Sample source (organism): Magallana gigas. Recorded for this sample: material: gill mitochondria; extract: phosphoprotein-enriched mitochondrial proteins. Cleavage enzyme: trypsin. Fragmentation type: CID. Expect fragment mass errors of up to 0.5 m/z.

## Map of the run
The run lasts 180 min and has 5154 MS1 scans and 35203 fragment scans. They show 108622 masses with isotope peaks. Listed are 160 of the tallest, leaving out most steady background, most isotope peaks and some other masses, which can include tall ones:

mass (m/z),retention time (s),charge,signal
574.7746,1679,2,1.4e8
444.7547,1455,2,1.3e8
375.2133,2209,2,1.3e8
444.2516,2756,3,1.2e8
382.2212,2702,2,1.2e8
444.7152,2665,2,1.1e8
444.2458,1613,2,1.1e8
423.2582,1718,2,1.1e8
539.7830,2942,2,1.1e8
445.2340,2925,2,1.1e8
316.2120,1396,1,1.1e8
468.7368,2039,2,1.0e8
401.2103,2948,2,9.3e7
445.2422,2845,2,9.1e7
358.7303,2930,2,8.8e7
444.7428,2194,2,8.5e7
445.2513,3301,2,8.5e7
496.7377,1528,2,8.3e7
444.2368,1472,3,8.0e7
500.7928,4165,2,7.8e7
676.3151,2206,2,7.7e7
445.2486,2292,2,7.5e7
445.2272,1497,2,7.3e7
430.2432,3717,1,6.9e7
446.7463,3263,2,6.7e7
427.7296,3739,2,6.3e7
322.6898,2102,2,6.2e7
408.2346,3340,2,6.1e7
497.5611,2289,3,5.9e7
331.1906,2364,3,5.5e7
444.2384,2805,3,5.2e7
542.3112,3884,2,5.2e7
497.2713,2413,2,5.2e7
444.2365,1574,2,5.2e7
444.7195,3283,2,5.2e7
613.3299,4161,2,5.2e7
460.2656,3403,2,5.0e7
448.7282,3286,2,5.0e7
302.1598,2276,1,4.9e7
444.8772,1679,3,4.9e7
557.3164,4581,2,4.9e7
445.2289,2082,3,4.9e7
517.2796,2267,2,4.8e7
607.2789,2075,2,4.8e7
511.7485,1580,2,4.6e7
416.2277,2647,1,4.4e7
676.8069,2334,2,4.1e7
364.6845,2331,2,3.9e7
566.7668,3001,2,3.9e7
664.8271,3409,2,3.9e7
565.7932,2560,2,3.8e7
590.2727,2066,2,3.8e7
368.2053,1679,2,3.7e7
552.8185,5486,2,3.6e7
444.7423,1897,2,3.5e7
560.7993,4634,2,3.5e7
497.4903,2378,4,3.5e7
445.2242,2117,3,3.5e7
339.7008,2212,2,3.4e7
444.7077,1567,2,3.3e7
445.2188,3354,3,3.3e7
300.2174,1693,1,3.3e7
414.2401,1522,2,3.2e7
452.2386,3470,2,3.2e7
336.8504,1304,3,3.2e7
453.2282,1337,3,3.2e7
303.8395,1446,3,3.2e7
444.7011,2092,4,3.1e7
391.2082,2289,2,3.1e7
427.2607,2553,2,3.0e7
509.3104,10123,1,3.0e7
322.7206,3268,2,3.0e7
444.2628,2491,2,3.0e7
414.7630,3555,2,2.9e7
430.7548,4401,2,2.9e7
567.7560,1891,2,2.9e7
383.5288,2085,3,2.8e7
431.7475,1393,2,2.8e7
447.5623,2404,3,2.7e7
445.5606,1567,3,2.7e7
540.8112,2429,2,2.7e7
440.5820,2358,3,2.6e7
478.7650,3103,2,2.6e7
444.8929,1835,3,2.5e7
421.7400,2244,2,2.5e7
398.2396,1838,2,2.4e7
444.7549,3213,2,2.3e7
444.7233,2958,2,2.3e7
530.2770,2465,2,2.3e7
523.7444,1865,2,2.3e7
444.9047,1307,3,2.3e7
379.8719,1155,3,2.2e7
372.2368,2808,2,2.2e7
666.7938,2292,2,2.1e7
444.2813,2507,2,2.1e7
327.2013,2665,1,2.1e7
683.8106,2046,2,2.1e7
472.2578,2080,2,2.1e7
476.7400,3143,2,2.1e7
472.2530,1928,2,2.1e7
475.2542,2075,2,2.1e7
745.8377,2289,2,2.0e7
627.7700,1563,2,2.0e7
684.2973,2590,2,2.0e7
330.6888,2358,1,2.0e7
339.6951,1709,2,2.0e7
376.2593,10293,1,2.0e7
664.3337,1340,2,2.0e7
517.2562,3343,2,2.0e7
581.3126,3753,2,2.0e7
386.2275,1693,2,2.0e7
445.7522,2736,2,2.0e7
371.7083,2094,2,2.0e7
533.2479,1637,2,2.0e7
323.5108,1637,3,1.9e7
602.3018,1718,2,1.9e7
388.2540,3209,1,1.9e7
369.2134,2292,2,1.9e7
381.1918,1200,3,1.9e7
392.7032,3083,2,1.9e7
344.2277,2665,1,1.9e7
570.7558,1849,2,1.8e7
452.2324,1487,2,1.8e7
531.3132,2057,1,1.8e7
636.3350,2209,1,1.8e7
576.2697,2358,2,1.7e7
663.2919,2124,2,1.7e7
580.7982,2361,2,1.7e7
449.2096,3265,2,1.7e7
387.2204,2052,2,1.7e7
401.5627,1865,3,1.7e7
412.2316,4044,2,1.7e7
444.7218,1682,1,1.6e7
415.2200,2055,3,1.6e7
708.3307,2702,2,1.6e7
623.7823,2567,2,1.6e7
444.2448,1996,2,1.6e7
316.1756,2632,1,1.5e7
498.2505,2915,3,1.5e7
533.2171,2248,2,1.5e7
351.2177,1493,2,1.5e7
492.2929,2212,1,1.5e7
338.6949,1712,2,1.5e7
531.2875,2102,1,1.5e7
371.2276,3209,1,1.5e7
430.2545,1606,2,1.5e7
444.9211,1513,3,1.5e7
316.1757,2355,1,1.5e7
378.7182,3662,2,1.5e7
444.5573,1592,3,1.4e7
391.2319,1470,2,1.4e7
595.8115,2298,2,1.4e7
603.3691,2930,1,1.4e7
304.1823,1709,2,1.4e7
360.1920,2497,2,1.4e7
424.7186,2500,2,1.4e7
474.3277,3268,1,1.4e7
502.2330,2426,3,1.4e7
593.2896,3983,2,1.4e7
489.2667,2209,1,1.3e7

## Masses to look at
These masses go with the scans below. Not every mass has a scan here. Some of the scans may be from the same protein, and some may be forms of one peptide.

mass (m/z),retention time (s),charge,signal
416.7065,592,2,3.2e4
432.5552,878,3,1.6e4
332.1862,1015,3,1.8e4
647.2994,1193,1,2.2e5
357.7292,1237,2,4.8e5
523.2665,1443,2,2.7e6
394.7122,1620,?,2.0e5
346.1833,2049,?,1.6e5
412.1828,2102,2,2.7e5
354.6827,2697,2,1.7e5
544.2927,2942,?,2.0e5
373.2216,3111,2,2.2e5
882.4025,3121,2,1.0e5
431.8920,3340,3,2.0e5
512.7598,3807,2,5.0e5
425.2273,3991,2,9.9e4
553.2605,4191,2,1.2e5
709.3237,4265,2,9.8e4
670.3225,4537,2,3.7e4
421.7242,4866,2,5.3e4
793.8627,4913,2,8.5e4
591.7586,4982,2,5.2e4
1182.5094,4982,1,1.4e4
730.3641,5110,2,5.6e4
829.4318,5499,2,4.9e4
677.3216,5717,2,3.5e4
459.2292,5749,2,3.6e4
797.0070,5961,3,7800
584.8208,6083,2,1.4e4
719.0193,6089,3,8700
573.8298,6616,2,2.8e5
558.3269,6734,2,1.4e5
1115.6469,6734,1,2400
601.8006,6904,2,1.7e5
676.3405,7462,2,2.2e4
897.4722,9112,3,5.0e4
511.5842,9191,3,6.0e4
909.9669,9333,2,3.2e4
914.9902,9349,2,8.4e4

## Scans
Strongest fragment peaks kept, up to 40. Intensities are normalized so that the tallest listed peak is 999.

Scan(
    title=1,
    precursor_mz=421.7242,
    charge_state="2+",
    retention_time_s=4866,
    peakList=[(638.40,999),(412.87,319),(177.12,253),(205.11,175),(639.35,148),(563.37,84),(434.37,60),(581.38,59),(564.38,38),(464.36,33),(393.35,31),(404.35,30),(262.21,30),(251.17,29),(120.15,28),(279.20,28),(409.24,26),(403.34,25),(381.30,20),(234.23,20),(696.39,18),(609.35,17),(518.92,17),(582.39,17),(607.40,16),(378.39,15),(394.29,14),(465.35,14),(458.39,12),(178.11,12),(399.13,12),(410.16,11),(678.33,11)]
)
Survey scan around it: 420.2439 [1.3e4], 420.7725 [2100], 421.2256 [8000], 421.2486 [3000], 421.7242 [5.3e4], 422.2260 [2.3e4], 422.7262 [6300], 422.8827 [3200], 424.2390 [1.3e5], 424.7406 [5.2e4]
Sequence: GFGFSLSK, 99%
From: Integrin alpha first immunoglubulin-like domain-containing protein (A0A8W8MF58, Magallana gigas)
Fragment assignments: 120.15 (imm. F), 177.12 (a2), 205.11 (b2), 262.21 (b3), 393.35 (y7++), 409.24 (b4), 412.87 (precursor-H2O++), 434.37 (y4), 563.37 (y5-H2O), 609.35 (b6), 638.40 (y6), 639.35 (y6 iso1), 696.39 (b7)

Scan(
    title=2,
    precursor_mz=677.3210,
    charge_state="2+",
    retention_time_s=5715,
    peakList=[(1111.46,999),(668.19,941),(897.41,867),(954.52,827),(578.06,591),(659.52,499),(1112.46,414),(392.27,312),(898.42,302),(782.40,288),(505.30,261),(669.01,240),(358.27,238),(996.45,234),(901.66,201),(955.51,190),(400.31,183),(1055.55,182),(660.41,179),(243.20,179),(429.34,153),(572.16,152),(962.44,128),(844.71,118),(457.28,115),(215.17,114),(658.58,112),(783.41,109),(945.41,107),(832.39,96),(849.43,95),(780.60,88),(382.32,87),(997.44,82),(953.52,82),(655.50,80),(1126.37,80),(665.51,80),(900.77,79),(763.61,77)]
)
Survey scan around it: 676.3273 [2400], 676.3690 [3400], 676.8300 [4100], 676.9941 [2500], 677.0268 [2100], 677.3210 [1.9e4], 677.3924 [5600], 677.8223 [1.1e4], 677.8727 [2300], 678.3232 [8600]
Sequence: LEDVDNYLNMK, 99%
From: Ig-like domain-containing protein (A0A8W8KRN5, Magallana gigas)
Fragment assignments: 215.17 (a2), 243.20 (b2), 358.27 (b3), 392.27 (y3), 429.34 (a4), 457.28 (b4), 505.30 (y4), 572.16 (b5), 668.19 (precursor-H2O++), 782.40 (y6), 783.41 (y6 iso1), 832.39 (b7-NH3), 849.43 (b7), 897.41 (y7), 898.42 (y7 iso1), 945.41 (b8-NH3), 962.44 (b8), 996.45 (y8), 997.44 (y8 iso1), 1111.46 (y9), 1112.46 (y9 iso1)

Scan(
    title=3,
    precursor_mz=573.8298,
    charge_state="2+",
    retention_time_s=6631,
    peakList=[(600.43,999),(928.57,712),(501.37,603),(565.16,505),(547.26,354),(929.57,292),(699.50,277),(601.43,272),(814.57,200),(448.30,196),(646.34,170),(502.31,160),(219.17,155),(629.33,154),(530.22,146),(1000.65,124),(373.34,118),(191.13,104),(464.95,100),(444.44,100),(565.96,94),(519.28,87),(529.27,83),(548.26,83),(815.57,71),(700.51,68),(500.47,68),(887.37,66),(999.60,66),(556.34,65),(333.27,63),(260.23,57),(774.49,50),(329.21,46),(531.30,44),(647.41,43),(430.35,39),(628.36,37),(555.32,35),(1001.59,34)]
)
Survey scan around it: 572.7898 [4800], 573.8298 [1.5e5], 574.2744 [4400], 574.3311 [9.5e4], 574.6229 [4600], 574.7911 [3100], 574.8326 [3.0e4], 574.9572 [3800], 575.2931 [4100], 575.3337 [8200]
Sequence: FANDVVGALLK, 99%
From: Small ribosomal subunit protein mS29 (A0A8W8I0Q6, Magallana gigas)
Fragment assignments: 191.13 (a2), 219.17 (b2), 260.23 (y2), 333.27 (b3), 373.34 (y3), 430.35 (b4-H2O), 444.44 (y4), 448.30 (b4), 464.95 (y9++), 500.47 (y10++), 501.37 (y5), 502.31 (y5 iso1), 519.28 (a5), 529.27 (b5-H2O), 530.22 (b5-NH3), 531.30 (b5-NH3 iso1), 547.26 (b5), 548.26 (b5 iso1), 565.16 (precursor-H2O++), 600.43 (y6), 601.43 (y6 iso1), 628.36 (b6-H2O), 629.33 (b6-NH3), 646.34 (b6), 647.41 (b6 iso1), 699.50 (y7), 700.51 (y7 iso1), 774.49 (b8), 814.57 (y8), 815.57 (y8 iso1), 887.37 (b9), 928.57 (y9), 929.57 (y9 iso1), 999.60 (y10), 1000.65 (b10), 1001.59 (b10 iso1)

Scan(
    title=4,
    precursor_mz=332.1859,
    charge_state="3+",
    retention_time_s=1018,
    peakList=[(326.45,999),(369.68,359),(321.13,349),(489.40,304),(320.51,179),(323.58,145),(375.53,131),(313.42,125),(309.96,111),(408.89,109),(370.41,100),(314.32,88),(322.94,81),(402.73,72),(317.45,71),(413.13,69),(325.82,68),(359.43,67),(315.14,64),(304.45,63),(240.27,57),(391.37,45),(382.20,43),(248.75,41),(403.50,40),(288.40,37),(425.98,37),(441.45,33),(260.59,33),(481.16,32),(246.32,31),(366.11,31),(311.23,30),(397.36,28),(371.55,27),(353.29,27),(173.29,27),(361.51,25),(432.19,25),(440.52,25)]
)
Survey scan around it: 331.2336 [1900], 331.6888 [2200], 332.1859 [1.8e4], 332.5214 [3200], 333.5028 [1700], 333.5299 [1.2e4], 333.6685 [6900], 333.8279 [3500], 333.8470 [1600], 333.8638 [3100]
Sequence: QQIEHLAR, 95%
From: SAM domain-containing protein (A0A8W8N424, Magallana gigas)
Fragment assignments: 313.42 (y5++), 326.45 (precursor-H2O+++), 369.68 (y6++), 375.53 (b6++)

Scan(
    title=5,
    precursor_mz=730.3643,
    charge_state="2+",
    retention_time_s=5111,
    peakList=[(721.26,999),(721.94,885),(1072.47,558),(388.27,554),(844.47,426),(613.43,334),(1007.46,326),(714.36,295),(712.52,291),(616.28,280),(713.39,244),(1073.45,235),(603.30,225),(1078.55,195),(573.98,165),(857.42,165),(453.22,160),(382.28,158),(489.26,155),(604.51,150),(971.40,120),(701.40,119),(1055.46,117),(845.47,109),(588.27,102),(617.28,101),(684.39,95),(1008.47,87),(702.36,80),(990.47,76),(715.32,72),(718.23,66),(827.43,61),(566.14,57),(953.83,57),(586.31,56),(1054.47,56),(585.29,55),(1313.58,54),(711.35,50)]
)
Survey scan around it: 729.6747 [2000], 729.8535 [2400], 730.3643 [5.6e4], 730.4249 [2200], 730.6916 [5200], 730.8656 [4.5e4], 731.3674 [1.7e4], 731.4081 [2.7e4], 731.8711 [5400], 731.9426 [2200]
Sequence: AYFAYLQNTPGSK, 99%
From: Halomucin (A0A8W8MUW1, Magallana gigas)
Fragment assignments: 382.28 (b3), 388.27 (y4), 453.22 (b4), 489.26 (y5), 585.29 (y6-H2O), 586.31 (y6-NH3), 588.27 (a5), 603.30 (y6), 613.43 (y11++), 616.28 (b5), 617.28 (b5 iso1), 701.40 (a6), 711.35 (b6-H2O), 714.36 (y7-NH3), 715.32 (y7-NH3 iso1), 721.26 (precursor-H2O++), 827.43 (y8-NH3), 844.47 (y8), 845.47 (y8 iso1), 857.42 (b7), 971.40 (b8), 990.47 (y9-NH3), 1007.46 (y9), 1008.47 (y9 iso1), 1054.47 (b9-H2O), 1055.46 (b9-NH3), 1072.47 (b9), 1073.45 (b9 iso1), 1078.55 (y10), 1313.58 (b12)

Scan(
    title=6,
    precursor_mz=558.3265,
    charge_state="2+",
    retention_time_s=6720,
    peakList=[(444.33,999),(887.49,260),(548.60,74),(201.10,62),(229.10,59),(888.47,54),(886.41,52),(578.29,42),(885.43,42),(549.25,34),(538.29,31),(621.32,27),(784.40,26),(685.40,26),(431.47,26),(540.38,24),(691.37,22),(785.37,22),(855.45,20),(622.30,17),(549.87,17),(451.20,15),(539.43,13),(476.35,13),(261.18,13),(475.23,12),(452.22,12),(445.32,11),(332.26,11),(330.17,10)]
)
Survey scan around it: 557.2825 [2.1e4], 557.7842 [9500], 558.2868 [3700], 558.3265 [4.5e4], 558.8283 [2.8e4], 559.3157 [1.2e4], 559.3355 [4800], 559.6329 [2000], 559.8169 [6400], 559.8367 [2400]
Sequence: DIPVLFVANK, 99%
From: ADP-ribosylation factor-like protein 2 (CGI_10019413, K1R2T5, Magallana gigas)
Fragment assignments: 201.10 (a2), 229.10 (b2), 261.18 (y2), 332.26 (y3), 444.33 (y8++), 538.29 (b5), 539.43 (b5 iso1), 549.25 (precursor-H2O++), 578.29 (y5), 685.40 (b6), 691.37 (y6), 784.40 (b7), 855.45 (b8), 887.49 (y8), 888.47 (y8 iso1)

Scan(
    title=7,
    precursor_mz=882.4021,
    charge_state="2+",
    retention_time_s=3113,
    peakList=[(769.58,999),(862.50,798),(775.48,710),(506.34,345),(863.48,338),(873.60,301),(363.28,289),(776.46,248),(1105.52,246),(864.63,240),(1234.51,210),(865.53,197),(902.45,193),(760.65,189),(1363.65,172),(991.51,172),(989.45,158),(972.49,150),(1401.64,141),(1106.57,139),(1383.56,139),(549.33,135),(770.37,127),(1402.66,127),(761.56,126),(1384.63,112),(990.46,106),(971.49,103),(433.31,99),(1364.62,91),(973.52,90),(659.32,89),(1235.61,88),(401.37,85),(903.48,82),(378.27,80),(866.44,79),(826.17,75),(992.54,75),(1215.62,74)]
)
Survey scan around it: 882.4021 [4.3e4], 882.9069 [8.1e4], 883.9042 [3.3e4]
Sequence: ILC[Propionamide]EENESPESVSEK, 90%
From: Threonine synthase-like 1 (CGI_10009616, K1PRV2, Magallana gigas)
Fragment assignments: 363.28 (y3), 401.37 (b3), 549.33 (y5), 659.32 (b5), 769.58 (y13++), 775.48 (y7), 776.46 (y7 iso1), 826.17 (y14++), 862.50 (y8), 863.48 (y8 iso1), 873.60 (precursor-H2O++), 902.45 (b7), 903.48 (b7 iso1), 971.49 (b8-H2O), 972.49 (b8-NH3), 989.45 (b8), 990.46 (b8 iso1), 991.51 (y9), 992.54 (y9 iso1), 1105.52 (y10), 1106.57 (y10 iso1), 1215.62 (b10), 1234.51 (y11), 1235.61 (y11 iso1), 1363.65 (y12), 1364.62 (y12 iso1), 1383.56 (b12-H2O), 1401.64 (b12), 1402.66 (b12 iso1)

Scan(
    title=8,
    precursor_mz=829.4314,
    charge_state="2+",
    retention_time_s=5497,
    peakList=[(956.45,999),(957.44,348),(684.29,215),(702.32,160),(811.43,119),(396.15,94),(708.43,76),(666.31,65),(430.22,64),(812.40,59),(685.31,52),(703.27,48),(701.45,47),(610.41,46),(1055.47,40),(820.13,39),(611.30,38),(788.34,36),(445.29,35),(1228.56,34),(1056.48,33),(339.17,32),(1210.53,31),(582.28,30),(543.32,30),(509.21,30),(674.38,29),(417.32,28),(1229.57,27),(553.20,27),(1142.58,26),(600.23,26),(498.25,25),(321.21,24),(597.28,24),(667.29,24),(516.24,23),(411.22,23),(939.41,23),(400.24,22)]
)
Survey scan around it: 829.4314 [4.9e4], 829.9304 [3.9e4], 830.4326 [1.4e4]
Sequence: LEWSSVPASGTLPSAR, 99%
From: Cytochrome b561 domain-containing protein (A0A8W8NRF7, Magallana gigas)
Fragment assignments: 411.22 (b3-H2O), 430.22 (y4), 498.25 (b4-H2O), 516.24 (b4), 543.32 (y5), 674.38 (a6), 684.29 (b6-H2O or y7-NH3), 701.45 (y7), 702.32 (b6), 703.27 (b6 iso1), 708.43 (y14++), 788.34 (y8), 956.45 (y10), 1055.47 (y11), 1056.48 (y11 iso1), 1142.58 (y12), 1210.53 (b12-H2O), 1228.56 (b12)

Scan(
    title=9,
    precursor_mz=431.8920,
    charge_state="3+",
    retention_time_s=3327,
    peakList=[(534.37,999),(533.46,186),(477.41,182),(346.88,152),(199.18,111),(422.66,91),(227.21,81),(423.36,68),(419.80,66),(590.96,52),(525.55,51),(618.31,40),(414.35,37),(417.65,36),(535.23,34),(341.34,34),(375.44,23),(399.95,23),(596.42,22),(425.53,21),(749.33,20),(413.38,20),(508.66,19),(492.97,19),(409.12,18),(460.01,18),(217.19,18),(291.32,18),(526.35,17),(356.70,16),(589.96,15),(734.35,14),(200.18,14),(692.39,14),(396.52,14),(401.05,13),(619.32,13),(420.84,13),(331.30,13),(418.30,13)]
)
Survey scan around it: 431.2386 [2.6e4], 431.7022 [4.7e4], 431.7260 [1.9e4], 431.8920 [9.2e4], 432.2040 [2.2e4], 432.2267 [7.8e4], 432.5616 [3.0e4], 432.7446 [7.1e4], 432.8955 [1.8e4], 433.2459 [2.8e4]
Sequence: LINPC[Carbamidomethyl]DLHPSK, 99%
From: Threonine synthase-like 1 (CGI_10009616, K1PRV2, Magallana gigas)
Fragment assignments: 199.18 (a2), 227.21 (b2), 341.34 (b3), 419.80 (y7-H2O++), 477.41 (y8++), 534.37 (y9++), 590.96 (y10++)

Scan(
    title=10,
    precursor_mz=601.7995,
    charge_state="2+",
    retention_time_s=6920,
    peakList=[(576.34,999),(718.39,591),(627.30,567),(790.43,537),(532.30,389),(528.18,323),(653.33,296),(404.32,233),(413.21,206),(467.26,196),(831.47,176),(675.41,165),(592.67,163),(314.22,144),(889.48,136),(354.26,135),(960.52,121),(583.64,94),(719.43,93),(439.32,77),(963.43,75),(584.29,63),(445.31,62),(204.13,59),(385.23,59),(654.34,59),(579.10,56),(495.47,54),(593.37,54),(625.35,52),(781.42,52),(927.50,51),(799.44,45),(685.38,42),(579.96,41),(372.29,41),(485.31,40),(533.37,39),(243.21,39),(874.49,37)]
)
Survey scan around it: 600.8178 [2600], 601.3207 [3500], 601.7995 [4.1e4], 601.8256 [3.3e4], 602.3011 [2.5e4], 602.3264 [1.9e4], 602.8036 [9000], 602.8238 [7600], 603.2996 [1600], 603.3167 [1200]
Sequence: no peptide assigned

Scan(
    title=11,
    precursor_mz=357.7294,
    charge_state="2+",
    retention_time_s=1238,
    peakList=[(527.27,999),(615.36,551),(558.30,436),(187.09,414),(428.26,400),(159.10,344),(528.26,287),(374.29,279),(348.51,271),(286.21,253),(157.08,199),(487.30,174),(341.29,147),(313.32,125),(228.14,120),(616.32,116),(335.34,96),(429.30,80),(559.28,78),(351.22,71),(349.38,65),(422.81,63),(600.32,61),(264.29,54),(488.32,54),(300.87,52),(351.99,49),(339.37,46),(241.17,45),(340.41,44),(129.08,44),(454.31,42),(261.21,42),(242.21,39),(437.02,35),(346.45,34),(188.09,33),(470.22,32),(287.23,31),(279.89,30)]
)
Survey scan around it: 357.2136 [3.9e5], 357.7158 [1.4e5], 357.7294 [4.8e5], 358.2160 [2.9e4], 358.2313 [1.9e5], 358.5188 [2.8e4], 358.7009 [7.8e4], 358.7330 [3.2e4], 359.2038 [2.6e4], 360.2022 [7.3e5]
Sequence: VGAIINK, 99%
From: ADP-ribosylation factor-like protein 2 (CGI_10019413, K1R2T5, Magallana gigas)
Fragment assignments: 157.08 (b2), 228.14 (b3), 261.21 (y2), 341.29 (b4), 348.51 (precursor-H2O++), 374.29 (y3), 454.31 (b5), 470.22 (y4-NH3), 487.30 (y4), 488.32 (y4 iso1), 558.30 (y5), 559.28 (y5 iso1), 615.36 (y6), 616.32 (y6 iso1)

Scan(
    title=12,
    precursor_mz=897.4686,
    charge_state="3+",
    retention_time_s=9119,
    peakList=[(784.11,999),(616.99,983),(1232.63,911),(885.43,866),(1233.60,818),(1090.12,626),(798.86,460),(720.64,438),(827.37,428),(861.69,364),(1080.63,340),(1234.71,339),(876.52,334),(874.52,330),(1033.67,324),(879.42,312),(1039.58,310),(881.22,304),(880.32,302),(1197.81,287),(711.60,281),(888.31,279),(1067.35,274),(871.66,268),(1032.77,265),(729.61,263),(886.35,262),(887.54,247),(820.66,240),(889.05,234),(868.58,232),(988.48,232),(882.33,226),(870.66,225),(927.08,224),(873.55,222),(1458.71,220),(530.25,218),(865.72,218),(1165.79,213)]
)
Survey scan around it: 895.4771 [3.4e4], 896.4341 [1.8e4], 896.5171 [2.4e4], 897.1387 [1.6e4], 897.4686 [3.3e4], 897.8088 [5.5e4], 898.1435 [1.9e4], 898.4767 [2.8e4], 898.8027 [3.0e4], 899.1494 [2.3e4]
Sequence: LLQ[Deamidated]VDKGDAVTTSEPFDPFVAVNVK, 25%; LLQVDKGDAVTTSEPFDPFVAVN[Deamidated]VK, 25%; something else, 50%
From: Protein kinase C (A0A8W8M3B1, Magallana gigas), if the peptide is right
Fragment assignments (best match): 530.25 (y5), 616.99 (y11++), 870.66 (b8), 873.55 (y8), 988.48 (y9), 1232.63 (y11), 1233.60 (y11 iso1), 1458.71 (b14)

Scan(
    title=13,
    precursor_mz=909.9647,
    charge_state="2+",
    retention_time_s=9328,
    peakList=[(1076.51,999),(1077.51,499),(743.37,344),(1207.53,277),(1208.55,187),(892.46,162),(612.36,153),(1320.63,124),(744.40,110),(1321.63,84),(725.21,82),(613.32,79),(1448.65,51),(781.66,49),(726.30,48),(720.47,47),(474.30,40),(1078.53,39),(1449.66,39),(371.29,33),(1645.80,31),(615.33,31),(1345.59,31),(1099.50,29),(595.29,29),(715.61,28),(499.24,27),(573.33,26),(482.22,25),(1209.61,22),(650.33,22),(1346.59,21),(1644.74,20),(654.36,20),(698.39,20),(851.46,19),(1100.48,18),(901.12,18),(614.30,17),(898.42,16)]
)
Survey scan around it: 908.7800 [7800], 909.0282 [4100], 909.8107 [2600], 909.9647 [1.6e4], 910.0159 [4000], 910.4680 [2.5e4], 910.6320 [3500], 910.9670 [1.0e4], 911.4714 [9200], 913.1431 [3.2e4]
Sequence: DAALQLMPQMFVDALR, 99%
From: Threonine synthase-like 1 (CGI_10009616, K1PRV2, Magallana gigas)
Fragment assignments: 371.29 (b4), 474.30 (y4), 482.22 (b5-NH3), 499.24 (b5), 573.33 (y5), 595.29 (b6-NH3), 612.36 (b6), 613.32 (b6 iso1), 720.47 (y6), 725.21 (b7-H2O or y12++), 743.37 (b7), 744.40 (b7 iso1), 781.66 (y13++), 851.46 (y7), 1076.51 (y9), 1077.51 (y9 iso1), 1099.50 (b10), 1100.48 (b10 iso1), 1207.53 (y10), 1208.55 (y10 iso1), 1320.63 (y11), 1321.63 (y11 iso1), 1345.59 (b12), 1346.59 (b12 iso1), 1448.65 (y12), 1449.66 (y12 iso1), 1644.74 (b15)

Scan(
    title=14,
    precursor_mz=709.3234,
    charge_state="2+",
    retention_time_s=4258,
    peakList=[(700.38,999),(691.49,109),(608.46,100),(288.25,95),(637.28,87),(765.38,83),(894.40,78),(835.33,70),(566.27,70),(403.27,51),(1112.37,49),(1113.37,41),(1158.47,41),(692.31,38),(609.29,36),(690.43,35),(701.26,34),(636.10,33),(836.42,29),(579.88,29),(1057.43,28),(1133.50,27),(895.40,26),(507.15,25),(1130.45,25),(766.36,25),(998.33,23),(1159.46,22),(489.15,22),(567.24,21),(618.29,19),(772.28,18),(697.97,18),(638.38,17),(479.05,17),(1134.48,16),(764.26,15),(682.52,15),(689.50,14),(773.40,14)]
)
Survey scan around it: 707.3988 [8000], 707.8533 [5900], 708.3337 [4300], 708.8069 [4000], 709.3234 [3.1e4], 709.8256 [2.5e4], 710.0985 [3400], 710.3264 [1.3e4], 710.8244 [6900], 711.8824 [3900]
Sequence: QMTYEQAYDIR, 99%
From: Threonine synthase-like 1 (CGI_10009616, K1PRV2, Magallana gigas)
Fragment assignments: 288.25 (y2), 403.27 (y3), 507.15 (b4-NH3), 566.27 (y4), 567.24 (y4 iso1), 579.88 (y9++), 637.28 (y5), 638.38 (y5 iso1), 700.38 (precursor-H2O++), 764.26 (b6-NH3), 765.38 (y6), 766.36 (y6 iso1), 835.33 (b7-NH3), 836.42 (b7-NH3 iso1), 894.40 (y7), 895.40 (y7 iso1), 998.33 (b8-NH3), 1057.43 (y8), 1112.37 (b9-H2O), 1130.45 (b9), 1158.47 (y9), 1159.46 (y9 iso1)

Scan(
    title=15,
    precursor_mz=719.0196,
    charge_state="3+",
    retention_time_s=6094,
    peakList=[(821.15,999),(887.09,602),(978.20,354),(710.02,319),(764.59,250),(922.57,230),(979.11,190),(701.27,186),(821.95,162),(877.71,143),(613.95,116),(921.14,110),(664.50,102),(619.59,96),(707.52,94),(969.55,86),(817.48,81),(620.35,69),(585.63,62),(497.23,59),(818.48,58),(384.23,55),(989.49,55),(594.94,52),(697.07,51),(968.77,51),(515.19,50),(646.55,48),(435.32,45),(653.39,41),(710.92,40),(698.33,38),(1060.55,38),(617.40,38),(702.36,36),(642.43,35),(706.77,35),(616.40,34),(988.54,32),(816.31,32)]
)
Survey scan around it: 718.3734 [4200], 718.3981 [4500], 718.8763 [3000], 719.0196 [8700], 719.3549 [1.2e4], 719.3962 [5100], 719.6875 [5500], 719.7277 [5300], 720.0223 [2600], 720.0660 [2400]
Sequence: AENSIISLTGSNPLHDEAMR, 90%
From: Threonine synthase-like 1 (CGI_10009616, K1PRV2, Magallana gigas)
Fragment assignments: 384.23 (b4-H2O), 497.23 (b5-H2O), 515.19 (b5), 613.95 (y11++), 664.50 (y12++), 698.33 (b7-NH3), 764.59 (y14++), 821.15 (y15++), 877.71 (y16++), 921.14 (y17++), 978.20 (y18++)

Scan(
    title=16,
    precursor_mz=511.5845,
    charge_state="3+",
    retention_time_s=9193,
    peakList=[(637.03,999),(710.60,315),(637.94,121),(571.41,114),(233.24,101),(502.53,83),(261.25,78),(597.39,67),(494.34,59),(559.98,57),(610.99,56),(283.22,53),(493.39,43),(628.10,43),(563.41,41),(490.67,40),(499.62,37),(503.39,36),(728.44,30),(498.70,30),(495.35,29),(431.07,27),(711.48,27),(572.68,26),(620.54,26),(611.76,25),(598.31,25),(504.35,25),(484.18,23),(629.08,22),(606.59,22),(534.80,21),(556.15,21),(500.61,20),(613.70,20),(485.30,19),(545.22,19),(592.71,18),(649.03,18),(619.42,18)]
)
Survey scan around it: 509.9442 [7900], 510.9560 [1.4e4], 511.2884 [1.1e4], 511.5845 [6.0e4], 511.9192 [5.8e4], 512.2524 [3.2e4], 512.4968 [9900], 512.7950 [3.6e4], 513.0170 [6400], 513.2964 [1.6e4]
Sequence: IFMLNWMSPHEK, 99%
From: Small ribosomal subunit protein mS29 (A0A8W8I0Q6, Magallana gigas)
Fragment assignments: 233.24 (a2), 261.25 (b2), 571.41 (y9++), 597.39 (y5), 598.31 (y5 iso1), 619.42 (b5), 637.03 (y10++), 710.60 (y11++), 728.44 (y6)

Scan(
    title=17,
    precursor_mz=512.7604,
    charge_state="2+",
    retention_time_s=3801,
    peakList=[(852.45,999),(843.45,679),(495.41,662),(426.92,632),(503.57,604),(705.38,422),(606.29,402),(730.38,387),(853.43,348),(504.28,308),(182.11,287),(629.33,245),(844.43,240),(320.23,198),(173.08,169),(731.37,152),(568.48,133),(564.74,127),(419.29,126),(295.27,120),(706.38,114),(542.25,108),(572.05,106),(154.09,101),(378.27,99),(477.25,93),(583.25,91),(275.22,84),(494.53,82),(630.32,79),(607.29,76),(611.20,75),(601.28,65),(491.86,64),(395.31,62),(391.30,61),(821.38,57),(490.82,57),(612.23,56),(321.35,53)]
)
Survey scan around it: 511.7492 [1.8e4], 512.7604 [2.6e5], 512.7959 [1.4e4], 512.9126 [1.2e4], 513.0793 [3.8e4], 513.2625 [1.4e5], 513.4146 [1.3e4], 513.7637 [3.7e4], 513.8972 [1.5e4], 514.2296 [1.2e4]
Sequence: TAFVEC[Carbamidomethyl]LGK, 99%
From: ADP-ribosylation factor-like protein 2 (CGI_10019413, K1R2T5, Magallana gigas)
Fragment assignments: 173.08 (b2), 320.23 (b3), 391.30 (a4), 419.29 (b4), 426.92 (y7++), 477.25 (y4), 503.57 (precursor-H2O++), 606.29 (y5), 607.29 (y5 iso1), 705.38 (y6), 706.38 (y6 iso1), 821.38 (b7), 852.45 (y7), 853.43 (y7 iso1)

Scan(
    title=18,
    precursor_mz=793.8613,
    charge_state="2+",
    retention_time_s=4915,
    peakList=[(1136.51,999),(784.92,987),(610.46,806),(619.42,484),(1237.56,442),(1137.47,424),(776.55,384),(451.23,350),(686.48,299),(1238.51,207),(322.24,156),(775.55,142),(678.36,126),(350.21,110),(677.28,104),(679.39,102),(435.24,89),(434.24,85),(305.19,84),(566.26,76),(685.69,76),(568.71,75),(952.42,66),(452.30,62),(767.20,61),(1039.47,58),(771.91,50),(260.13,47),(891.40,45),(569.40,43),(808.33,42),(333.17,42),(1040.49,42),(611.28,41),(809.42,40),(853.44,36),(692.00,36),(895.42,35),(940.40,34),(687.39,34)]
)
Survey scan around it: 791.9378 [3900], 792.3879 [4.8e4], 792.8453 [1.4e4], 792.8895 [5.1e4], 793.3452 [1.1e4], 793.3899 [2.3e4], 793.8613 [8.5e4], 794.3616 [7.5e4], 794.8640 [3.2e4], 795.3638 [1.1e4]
Sequence: WYTPSGSEIMSSNK, 99%
From: Ig-like domain-containing protein (A0A8W8KRN5, Magallana gigas)
Fragment assignments: 322.24 (a2), 333.17 (b2-NH3), 350.21 (b2), 435.24 (y4), 451.23 (b3), 452.30 (b3 iso1), 566.26 (y5), 568.71 (y11++), 610.46 (y12-H2O++), 619.42 (y12++), 679.39 (y6), 692.00 (y13-H2O++), 784.92 (precursor-H2O++), 808.33 (y7), 891.40 (b8-NH3), 895.42 (y8), 952.42 (y9), 1039.47 (y10), 1040.49 (y10 iso1), 1136.51 (y11), 1137.47 (y11 iso1), 1237.56 (y12), 1238.51 (y12 iso1)

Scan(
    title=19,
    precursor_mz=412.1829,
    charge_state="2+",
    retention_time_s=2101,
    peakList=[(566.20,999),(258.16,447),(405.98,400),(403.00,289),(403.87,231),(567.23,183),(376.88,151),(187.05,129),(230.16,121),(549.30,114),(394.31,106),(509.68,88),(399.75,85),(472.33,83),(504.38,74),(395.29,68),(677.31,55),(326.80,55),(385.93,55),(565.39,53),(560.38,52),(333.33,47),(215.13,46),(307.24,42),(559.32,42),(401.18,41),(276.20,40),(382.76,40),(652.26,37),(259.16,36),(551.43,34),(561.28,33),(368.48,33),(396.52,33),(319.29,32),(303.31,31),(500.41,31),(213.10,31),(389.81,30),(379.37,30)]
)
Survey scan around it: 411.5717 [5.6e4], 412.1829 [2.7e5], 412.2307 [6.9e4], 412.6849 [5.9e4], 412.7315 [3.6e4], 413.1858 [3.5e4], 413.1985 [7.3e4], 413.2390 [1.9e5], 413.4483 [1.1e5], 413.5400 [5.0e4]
Sequence: no confident match

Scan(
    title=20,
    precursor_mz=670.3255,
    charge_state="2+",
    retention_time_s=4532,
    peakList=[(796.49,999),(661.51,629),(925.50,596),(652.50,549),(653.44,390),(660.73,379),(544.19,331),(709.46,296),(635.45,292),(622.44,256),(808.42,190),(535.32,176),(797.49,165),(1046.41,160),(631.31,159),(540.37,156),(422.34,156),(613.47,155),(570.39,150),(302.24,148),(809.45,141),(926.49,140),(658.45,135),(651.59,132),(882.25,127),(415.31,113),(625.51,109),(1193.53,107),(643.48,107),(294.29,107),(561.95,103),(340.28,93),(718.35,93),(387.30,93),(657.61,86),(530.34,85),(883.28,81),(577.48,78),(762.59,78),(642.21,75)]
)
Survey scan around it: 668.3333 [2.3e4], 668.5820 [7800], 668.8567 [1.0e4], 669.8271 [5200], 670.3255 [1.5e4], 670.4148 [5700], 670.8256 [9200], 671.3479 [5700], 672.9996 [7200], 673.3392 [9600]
Sequence: ADDLESSSIQFK, 99%
From: V-SNARE coiled-coil homology domain-containing protein (A0A8W8NAL8, Magallana gigas)
Fragment assignments: 294.29 (y2), 302.24 (b3), 387.30 (a4), 415.31 (b4), 422.34 (y3), 535.32 (y4), 544.19 (b5), 577.48 (y10++), 622.44 (y5), 631.31 (b6), 661.51 (precursor-H2O++), 709.46 (y6), 718.35 (b7), 796.49 (y7), 797.49 (y7 iso1), 925.50 (y8), 926.49 (y8 iso1), 1046.41 (b10), 1193.53 (b11)

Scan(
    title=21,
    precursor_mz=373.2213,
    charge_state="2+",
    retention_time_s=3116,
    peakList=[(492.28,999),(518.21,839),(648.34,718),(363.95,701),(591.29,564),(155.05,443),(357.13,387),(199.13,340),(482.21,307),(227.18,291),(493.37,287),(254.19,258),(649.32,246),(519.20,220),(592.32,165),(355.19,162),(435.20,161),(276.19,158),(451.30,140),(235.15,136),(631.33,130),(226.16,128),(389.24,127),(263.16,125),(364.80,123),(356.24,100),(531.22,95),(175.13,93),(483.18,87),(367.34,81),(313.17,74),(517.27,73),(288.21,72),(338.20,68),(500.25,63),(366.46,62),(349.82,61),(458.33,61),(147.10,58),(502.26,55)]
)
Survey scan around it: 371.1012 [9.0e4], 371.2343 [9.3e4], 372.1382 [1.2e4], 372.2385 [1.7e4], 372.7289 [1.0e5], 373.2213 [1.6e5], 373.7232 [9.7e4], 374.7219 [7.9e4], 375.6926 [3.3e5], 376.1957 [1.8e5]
Sequence: PGVGFIR, 99%
From: Protein kinase C (A0A8W8M3B1, Magallana gigas)
Fragment assignments: 155.05 (b2), 175.13 (y1), 226.16 (a3), 254.19 (b3), 288.21 (y2), 363.95 (precursor-H2O++), 435.20 (y3), 458.33 (b5), 492.28 (y4), 493.37 (y4 iso1), 591.29 (y5), 592.32 (y5 iso1), 631.33 (y6-NH3), 648.34 (y6), 649.32 (y6 iso1)

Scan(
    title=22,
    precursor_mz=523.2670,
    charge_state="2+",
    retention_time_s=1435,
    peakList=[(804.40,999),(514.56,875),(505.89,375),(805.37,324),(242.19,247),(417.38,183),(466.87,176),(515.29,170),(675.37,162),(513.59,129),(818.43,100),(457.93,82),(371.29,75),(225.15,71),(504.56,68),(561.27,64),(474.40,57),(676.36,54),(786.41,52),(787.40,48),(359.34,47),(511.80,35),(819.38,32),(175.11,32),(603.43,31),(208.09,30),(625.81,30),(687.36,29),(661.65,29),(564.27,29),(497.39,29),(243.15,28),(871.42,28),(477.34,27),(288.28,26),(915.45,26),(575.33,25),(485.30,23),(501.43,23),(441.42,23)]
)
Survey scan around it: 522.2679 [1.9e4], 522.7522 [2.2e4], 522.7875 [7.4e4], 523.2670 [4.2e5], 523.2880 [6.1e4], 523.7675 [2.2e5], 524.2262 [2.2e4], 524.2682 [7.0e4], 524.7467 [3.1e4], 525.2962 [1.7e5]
Sequence: LQENSDAIR, 85%; LQENSDALR, 10%
From: ADP-ribosylation factor-like protein 2 (CGI_10019413, K1R2T5, Magallana gigas)
Fragment assignments (best match): 175.11 (y1), 225.15 (b2-NH3), 242.19 (b2), 288.28 (y2), 359.34 (y3), 371.29 (b3), 457.93 (y8-H2O++), 466.87 (y8++), 474.40 (y4), 485.30 (b4), 514.56 (precursor-H2O++), 561.27 (y5), 675.37 (y6), 676.36 (y6 iso1), 687.36 (b6), 786.41 (y7-H2O), 804.40 (y7), 805.37 (y7 iso1), 871.42 (b8), 915.45 (y8-NH3)

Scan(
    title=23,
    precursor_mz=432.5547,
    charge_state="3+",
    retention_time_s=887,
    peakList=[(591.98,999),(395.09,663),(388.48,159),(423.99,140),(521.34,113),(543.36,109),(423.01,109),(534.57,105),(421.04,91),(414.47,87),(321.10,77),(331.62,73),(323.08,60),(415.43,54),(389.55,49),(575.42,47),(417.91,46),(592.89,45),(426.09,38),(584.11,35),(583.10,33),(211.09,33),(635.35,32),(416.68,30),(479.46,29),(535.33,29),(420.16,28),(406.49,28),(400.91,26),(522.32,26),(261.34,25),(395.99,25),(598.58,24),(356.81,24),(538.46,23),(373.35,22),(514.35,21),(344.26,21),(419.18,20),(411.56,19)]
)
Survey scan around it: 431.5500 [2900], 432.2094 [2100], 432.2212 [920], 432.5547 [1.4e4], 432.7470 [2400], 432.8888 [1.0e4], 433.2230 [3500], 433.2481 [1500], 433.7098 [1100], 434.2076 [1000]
Sequence: IPQNAHNPGYGK, 99%
From: Uncharacterized protein (CGI_10023465, K1QM24, Magallana gigas)
Fragment assignments: 211.09 (b2), 388.48 (b7++), 395.09 (y11+++), 423.99 (y4), 521.34 (y5), 522.32 (y5 iso1), 543.36 (y10++), 591.98 (y11++), 635.35 (y6)

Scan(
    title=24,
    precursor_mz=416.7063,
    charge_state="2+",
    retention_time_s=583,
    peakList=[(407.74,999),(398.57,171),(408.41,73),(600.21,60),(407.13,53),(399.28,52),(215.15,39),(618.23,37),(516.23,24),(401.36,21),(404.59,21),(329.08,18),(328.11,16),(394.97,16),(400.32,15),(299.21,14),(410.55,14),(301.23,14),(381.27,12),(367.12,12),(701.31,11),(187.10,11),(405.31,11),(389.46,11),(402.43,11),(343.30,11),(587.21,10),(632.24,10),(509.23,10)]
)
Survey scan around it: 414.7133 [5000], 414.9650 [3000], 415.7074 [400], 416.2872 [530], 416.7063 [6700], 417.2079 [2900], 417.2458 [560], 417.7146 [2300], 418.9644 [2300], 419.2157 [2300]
Sequence: no peptide assigned

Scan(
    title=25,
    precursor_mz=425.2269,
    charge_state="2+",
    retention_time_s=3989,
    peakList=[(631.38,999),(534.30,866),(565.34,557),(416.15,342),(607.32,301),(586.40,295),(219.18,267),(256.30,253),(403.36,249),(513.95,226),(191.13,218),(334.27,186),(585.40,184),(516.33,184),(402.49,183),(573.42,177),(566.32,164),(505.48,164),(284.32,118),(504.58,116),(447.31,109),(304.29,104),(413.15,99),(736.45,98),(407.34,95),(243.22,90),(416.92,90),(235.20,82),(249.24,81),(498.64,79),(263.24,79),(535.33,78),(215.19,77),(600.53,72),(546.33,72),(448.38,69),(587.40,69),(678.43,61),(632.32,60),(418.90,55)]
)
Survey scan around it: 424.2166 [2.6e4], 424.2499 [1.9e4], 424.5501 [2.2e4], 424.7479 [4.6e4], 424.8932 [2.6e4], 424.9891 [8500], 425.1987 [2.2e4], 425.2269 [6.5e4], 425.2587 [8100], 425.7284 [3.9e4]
Sequence: AFDLVER, 60%; something else, 40%
From: protein-tyrosine-phosphatase (A0A8W8LXZ2, Magallana gigas), if the peptide is right
Fragment assignments: 191.13 (a2), 219.18 (b2), 304.29 (y2), 334.27 (b3), 403.36 (y3), 416.15 (precursor-H2O++), 447.31 (b4), 516.33 (y4), 546.33 (b5), 631.38 (y5), 632.32 (y5 iso1)

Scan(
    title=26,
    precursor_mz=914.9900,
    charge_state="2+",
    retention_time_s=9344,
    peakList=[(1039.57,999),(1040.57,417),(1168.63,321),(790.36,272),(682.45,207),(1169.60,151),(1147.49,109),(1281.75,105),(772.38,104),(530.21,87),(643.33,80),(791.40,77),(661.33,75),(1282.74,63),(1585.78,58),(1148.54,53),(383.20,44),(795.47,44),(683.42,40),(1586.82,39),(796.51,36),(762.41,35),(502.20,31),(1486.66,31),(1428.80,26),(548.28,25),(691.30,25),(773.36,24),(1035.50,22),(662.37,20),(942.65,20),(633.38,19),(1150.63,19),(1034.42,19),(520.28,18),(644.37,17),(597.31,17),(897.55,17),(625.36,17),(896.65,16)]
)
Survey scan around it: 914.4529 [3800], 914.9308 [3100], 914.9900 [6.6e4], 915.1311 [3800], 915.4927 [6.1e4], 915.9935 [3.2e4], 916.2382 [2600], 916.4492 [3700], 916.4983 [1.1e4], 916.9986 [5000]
Sequence: EGVDFLEPFLPIEVPK, 99%
From: Small ribosomal subunit protein mS29 (A0A8W8I0Q6, Magallana gigas)
Fragment assignments: 383.20 (b4-H2O), 530.21 (b5-H2O), 548.28 (b5), 643.33 (b6-H2O), 644.37 (b6-H2O iso1), 661.33 (b6), 662.37 (b6 iso1), 682.45 (y6), 683.42 (y6 iso1), 762.41 (a7), 772.38 (b7-H2O or y13++), 790.36 (b7), 791.40 (b7 iso1), 795.47 (y7), 1034.42 (b9), 1039.57 (y9), 1040.57 (y9 iso1), 1147.49 (b10), 1148.54 (b10 iso1), 1150.63 (y10-H2O), 1168.63 (y10), 1169.60 (y10 iso1), 1281.75 (y11), 1282.74 (y11 iso1), 1428.80 (y12), 1486.66 (b13), 1585.78 (b14), 1586.82 (b14 iso1)

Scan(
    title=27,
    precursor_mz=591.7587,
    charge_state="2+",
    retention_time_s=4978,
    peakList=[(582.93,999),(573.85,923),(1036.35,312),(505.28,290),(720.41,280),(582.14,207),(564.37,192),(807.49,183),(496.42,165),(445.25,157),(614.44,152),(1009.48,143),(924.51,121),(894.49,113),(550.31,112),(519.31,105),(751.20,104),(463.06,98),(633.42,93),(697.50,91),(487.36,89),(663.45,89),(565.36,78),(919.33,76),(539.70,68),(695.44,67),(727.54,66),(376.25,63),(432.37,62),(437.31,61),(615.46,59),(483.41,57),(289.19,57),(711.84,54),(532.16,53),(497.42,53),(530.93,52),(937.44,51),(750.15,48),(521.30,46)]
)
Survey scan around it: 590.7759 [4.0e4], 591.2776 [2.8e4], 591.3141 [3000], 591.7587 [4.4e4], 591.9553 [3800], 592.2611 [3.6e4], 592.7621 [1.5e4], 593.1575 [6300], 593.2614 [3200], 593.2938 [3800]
Sequence: [Acetyl]-MDSSSNSWVK, 99%
From: ADP-ribosylation factor-like protein 2 (CGI_10019413, K1R2T5, Magallana gigas)
Fragment assignments: 289.19 (b2), 376.25 (b3), 432.37 (y3), 445.25 (b4-H2O), 463.06 (b4), 496.42 (y9-H2O++), 505.28 (y9++), 519.31 (y4), 532.16 (b5-H2O), 550.31 (b5), 582.93 (precursor-H2O++), 633.42 (y5), 720.41 (y6), 751.20 (b7), 807.49 (y7), 894.49 (y8), 919.33 (b8-H2O), 937.44 (b8), 1009.48 (y9), 1036.35 (b9)

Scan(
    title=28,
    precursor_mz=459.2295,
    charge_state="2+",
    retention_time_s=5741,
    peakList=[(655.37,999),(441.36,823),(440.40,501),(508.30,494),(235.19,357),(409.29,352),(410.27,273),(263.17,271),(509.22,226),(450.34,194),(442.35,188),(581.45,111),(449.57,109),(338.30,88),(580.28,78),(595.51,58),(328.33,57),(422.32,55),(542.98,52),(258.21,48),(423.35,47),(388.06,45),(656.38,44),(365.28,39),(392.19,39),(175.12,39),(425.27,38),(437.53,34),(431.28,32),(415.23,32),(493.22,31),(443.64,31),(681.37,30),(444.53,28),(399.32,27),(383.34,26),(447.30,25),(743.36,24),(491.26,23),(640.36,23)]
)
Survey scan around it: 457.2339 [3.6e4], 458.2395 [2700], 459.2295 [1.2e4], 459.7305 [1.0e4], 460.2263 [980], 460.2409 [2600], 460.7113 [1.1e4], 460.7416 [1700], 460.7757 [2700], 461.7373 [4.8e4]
Sequence: DFFVAYR, 99%
From: Uncharacterized protein (CGI_10025435, K1Q0J8, Magallana gigas)
Fragment assignments: 175.12 (y1), 235.19 (a2), 263.17 (b2), 328.33 (y5++), 338.30 (y2), 409.29 (y3), 450.34 (precursor-H2O++), 508.30 (y4), 580.28 (b5), 655.37 (y5), 656.38 (y5 iso1), 743.36 (b6)

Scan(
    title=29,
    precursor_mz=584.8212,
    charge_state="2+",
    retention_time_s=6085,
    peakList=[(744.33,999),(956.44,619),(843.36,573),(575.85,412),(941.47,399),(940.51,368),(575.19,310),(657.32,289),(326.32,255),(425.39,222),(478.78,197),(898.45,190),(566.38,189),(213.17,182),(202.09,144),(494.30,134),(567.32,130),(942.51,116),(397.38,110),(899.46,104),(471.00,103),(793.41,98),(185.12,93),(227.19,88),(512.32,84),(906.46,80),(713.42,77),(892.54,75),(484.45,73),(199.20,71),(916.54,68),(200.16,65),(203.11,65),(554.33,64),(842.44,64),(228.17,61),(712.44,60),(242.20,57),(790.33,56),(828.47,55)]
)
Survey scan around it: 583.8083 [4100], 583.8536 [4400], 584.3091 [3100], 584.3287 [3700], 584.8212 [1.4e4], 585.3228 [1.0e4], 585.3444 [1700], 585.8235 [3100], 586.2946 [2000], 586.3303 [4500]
Sequence: VLLVSYDGFR, 99%
From: Ectonucleotide pyrophosphatase/phosphodiesterase family member 5 (A0A8W8JJW2, Magallana gigas)
Fragment assignments: 185.12 (a2), 213.17 (b2), 326.32 (b3), 397.38 (a4), 425.39 (b4), 478.78 (y8++), 484.45 (a5), 494.30 (y4), 512.32 (b5), 575.85 (precursor-H2O++), 657.32 (y5), 744.33 (y6), 790.33 (b7), 843.36 (y7), 956.44 (y8)

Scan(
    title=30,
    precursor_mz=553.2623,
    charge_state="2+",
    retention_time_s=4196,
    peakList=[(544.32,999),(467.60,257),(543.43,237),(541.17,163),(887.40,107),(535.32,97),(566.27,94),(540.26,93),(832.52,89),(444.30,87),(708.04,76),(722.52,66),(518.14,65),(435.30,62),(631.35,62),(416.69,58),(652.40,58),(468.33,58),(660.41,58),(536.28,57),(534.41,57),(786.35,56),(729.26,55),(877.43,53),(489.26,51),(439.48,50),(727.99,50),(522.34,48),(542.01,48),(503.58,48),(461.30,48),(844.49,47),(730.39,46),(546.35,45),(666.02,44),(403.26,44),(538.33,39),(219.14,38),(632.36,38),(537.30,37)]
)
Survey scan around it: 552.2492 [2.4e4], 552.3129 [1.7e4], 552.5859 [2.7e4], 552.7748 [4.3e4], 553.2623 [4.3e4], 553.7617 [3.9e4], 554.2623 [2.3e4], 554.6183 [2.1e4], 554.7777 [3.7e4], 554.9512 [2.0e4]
Sequence: FATGYYMPR, 99%
From: Integral membrane protein 2 (CGI_10013989, K1Q9X9, Magallana gigas)
Fragment assignments: 219.14 (b2), 403.26 (y3), 444.30 (y7++), 522.34 (b5-H2O), 540.26 (b5), 544.32 (precursor-H2O++), 566.27 (y4), 729.26 (y5), 786.35 (y6), 887.40 (y7)

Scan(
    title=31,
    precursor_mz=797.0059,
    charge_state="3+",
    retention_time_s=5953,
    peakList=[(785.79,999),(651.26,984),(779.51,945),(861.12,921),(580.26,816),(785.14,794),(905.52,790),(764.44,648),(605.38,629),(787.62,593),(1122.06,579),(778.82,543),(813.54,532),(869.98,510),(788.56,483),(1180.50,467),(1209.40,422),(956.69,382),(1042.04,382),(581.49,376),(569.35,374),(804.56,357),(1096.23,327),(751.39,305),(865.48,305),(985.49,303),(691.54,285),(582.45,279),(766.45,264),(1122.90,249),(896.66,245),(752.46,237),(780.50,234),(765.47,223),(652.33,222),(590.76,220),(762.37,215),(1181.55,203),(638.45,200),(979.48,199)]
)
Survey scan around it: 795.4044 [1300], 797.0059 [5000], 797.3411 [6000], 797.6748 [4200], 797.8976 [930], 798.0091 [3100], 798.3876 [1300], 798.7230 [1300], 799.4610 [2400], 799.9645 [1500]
Sequence: EGIC[Carbamidomethyl]GSC[Carbamidomethyl]SMNIGGSNTLAC[Carbamidomethyl]LC[Carbamidomethyl]K, 90%
From: Succinate dehydrogenase [ubiquinone] iron-sulfur subunit, mitochondrial (A0A8W8KI85, Magallana gigas)
Fragment assignments: 580.26 (y4), 590.76 (y11++), 605.38 (b11++), 638.45 (y12-H2O++), 651.26 (y5), 652.33 (y5 iso1), 764.44 (y6), 765.47 (y6 iso1), 813.54 (y15++ or b16++), 865.48 (y7), 869.98 (b17++), 896.66 (b18-H2O++), 905.52 (b18++), 979.48 (y8), 985.49 (b19++), 1042.04 (b20++), 1096.23 (b10), 1122.06 (b21++), 1180.50 (y11), 1181.55 (y11 iso1), 1209.40 (b11)

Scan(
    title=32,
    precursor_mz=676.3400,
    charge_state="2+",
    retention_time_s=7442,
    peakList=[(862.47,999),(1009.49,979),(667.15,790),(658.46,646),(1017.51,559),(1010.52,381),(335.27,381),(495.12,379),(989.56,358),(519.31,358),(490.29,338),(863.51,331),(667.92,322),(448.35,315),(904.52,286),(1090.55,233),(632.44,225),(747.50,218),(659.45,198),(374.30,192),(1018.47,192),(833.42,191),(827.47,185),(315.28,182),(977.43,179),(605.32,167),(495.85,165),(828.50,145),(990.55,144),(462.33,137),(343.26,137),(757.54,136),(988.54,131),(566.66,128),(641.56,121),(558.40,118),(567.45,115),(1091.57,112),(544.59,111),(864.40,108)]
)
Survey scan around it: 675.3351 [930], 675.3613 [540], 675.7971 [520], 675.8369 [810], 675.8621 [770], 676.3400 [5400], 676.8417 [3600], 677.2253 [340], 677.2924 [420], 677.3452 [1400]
Sequence: GGDLFDDIALSTK, 99%
From: non-specific serine/threonine protein kinase (A0A8W8KQ93, Magallana gigas)
Fragment assignments: 315.28 (a4), 335.27 (y3), 343.26 (b4), 374.30 (y7++), 448.35 (y4), 462.33 (a5), 490.29 (b5), 519.31 (y5), 605.32 (b6), 632.44 (y6), 667.15 (precursor-H2O++), 747.50 (y7), 833.42 (b8), 862.47 (y8), 863.51 (y8 iso1), 904.52 (b9), 1009.49 (y9), 1010.52 (y9 iso1), 1017.51 (b10), 1018.47 (b10 iso1)

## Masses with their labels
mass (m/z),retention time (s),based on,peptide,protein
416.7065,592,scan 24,not assigned,-
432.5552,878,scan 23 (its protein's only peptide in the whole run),IPQNAHNPGYGK,Uncharacterized protein (K1QM24) (rests on one peptide)
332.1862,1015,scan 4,QQIEHLAR,SAM domain-containing protein (A0A8W8N424)
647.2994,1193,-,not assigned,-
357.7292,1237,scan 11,VGAIINK,ADP-ribosylation factor-like protein 2 (K1R2T5)
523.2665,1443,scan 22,LQENSDAIR,ADP-ribosylation factor-like protein 2 (K1R2T5)
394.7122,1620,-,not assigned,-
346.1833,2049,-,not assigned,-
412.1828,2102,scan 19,not assigned,-
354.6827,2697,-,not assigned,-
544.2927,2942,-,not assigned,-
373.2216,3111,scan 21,PGVGFIR,Protein kinase C (A0A8W8M3B1)
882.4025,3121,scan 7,ILC[Propionamide]EENESPESVSEK,Threonine synthase-like 1 (K1PRV2)
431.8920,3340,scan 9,LINPC[Carbamidomethyl]DLHPSK,Threonine synthase-like 1 (K1PRV2)
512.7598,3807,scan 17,TAFVEC[Carbamidomethyl]LGK,ADP-ribosylation factor-like protein 2 (K1R2T5)
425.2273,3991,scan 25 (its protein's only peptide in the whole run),AFDLVER (uncertain),"protein-tyrosine-phosphatase (A0A8W8LXZ2), if the peptide is right (rests on one peptide)"
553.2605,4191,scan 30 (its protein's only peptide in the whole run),FATGYYMPR,Integral membrane protein 2 (K1Q9X9) (rests on one peptide)
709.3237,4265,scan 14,QMTYEQAYDIR,Threonine synthase-like 1 (K1PRV2)
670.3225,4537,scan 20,ADDLESSSIQFK,V-SNARE coiled-coil homology domain-containing protein (A0A8W8NAL8)
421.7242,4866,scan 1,GFGFSLSK,Integrin alpha first immunoglubulin-like domain-containing protein (A0A8W8MF58)
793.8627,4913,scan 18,WYTPSGSEIMSSNK,Ig-like domain-containing protein (A0A8W8KRN5)
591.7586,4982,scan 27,[Acetyl]-MDSSSNSWVK,ADP-ribosylation factor-like protein 2 (K1R2T5)
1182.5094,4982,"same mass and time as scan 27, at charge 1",[Acetyl]-MDSSSNSWVK,ADP-ribosylation factor-like protein 2 (K1R2T5)
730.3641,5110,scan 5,AYFAYLQNTPGSK,Halomucin (A0A8W8MUW1)
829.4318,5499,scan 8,LEWSSVPASGTLPSAR,Cytochrome b561 domain-containing protein (A0A8W8NRF7)
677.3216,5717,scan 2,LEDVDNYLNMK,Ig-like domain-containing protein (A0A8W8KRN5)
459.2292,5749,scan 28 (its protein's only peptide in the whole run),DFFVAYR,Uncharacterized protein (K1Q0J8) (rests on one peptide)
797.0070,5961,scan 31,EGIC[Carbamidomethyl]GSC[Carbamidomethyl]SMNIGGSNTLAC[Carbamidomethyl]LC[Carbamidomethyl]K,"Succinate dehydrogenase [ubiquinone] iron-sulfur subunit, mitochondrial (A0A8W8KI85)"
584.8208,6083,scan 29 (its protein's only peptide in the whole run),VLLVSYDGFR,Ectonucleotide pyrophosphatase/phosphodiesterase family member 5 (A0A8W8JJW2) (rests on one peptide)
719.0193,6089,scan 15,AENSIISLTGSNPLHDEAMR,Threonine synthase-like 1 (K1PRV2)
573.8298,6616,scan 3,FANDVVGALLK,Small ribosomal subunit protein mS29 (A0A8W8I0Q6)
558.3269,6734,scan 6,DIPVLFVANK,ADP-ribosylation factor-like protein 2 (K1R2T5)
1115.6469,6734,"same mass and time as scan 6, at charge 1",DIPVLFVANK,ADP-ribosylation factor-like protein 2 (K1R2T5)
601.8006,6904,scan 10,not assigned,-
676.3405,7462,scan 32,GGDLFDDIALSTK,non-specific serine/threonine protein kinase (A0A8W8KQ93)
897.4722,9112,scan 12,LLQ[Deamidated]VDKGDAVTTSEPFDPFVAVNVK (only a guess),"Protein kinase C (A0A8W8M3B1), if the peptide is right"
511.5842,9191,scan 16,IFMLNWMSPHEK,Small ribosomal subunit protein mS29 (A0A8W8I0Q6)
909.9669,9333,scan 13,DAALQLMPQMFVDALR,Threonine synthase-like 1 (K1PRV2)
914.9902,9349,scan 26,EGVDFLEPFLPIEVPK,Small ribosomal subunit protein mS29 (A0A8W8I0Q6)

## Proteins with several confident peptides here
- Scans 2 and 18: 2 peptides of Ig-like domain-containing protein (A0A8W8KRN5, Magallana gigas). These scans cover residues 75-88 and 92-102 of its 226 residues.
- Scans 3, 16 and 26: 3 peptides of Small ribosomal subunit protein mS29 (A0A8W8I0Q6, Magallana gigas). These scans cover residues 68-79, 226-236 and 323-338 of its 389 residues.
- Scans 6, 11, 17, 22 and 27: 5 peptides of ADP-ribosylation factor-like protein 2 (CGI_10019413, K1R2T5, Magallana gigas). These scans cover residues 1-10, 81-89, 153-161, 171-180 and 198-204 of its 236 residues.
- Scans 7, 9, 13, 14 and 15: 5 peptides of Threonine synthase-like 1 (CGI_10009616, K1PRV2, Magallana gigas). These scans cover residues 279-298, 345-370, 450-460 and 504-519 of its 898 residues.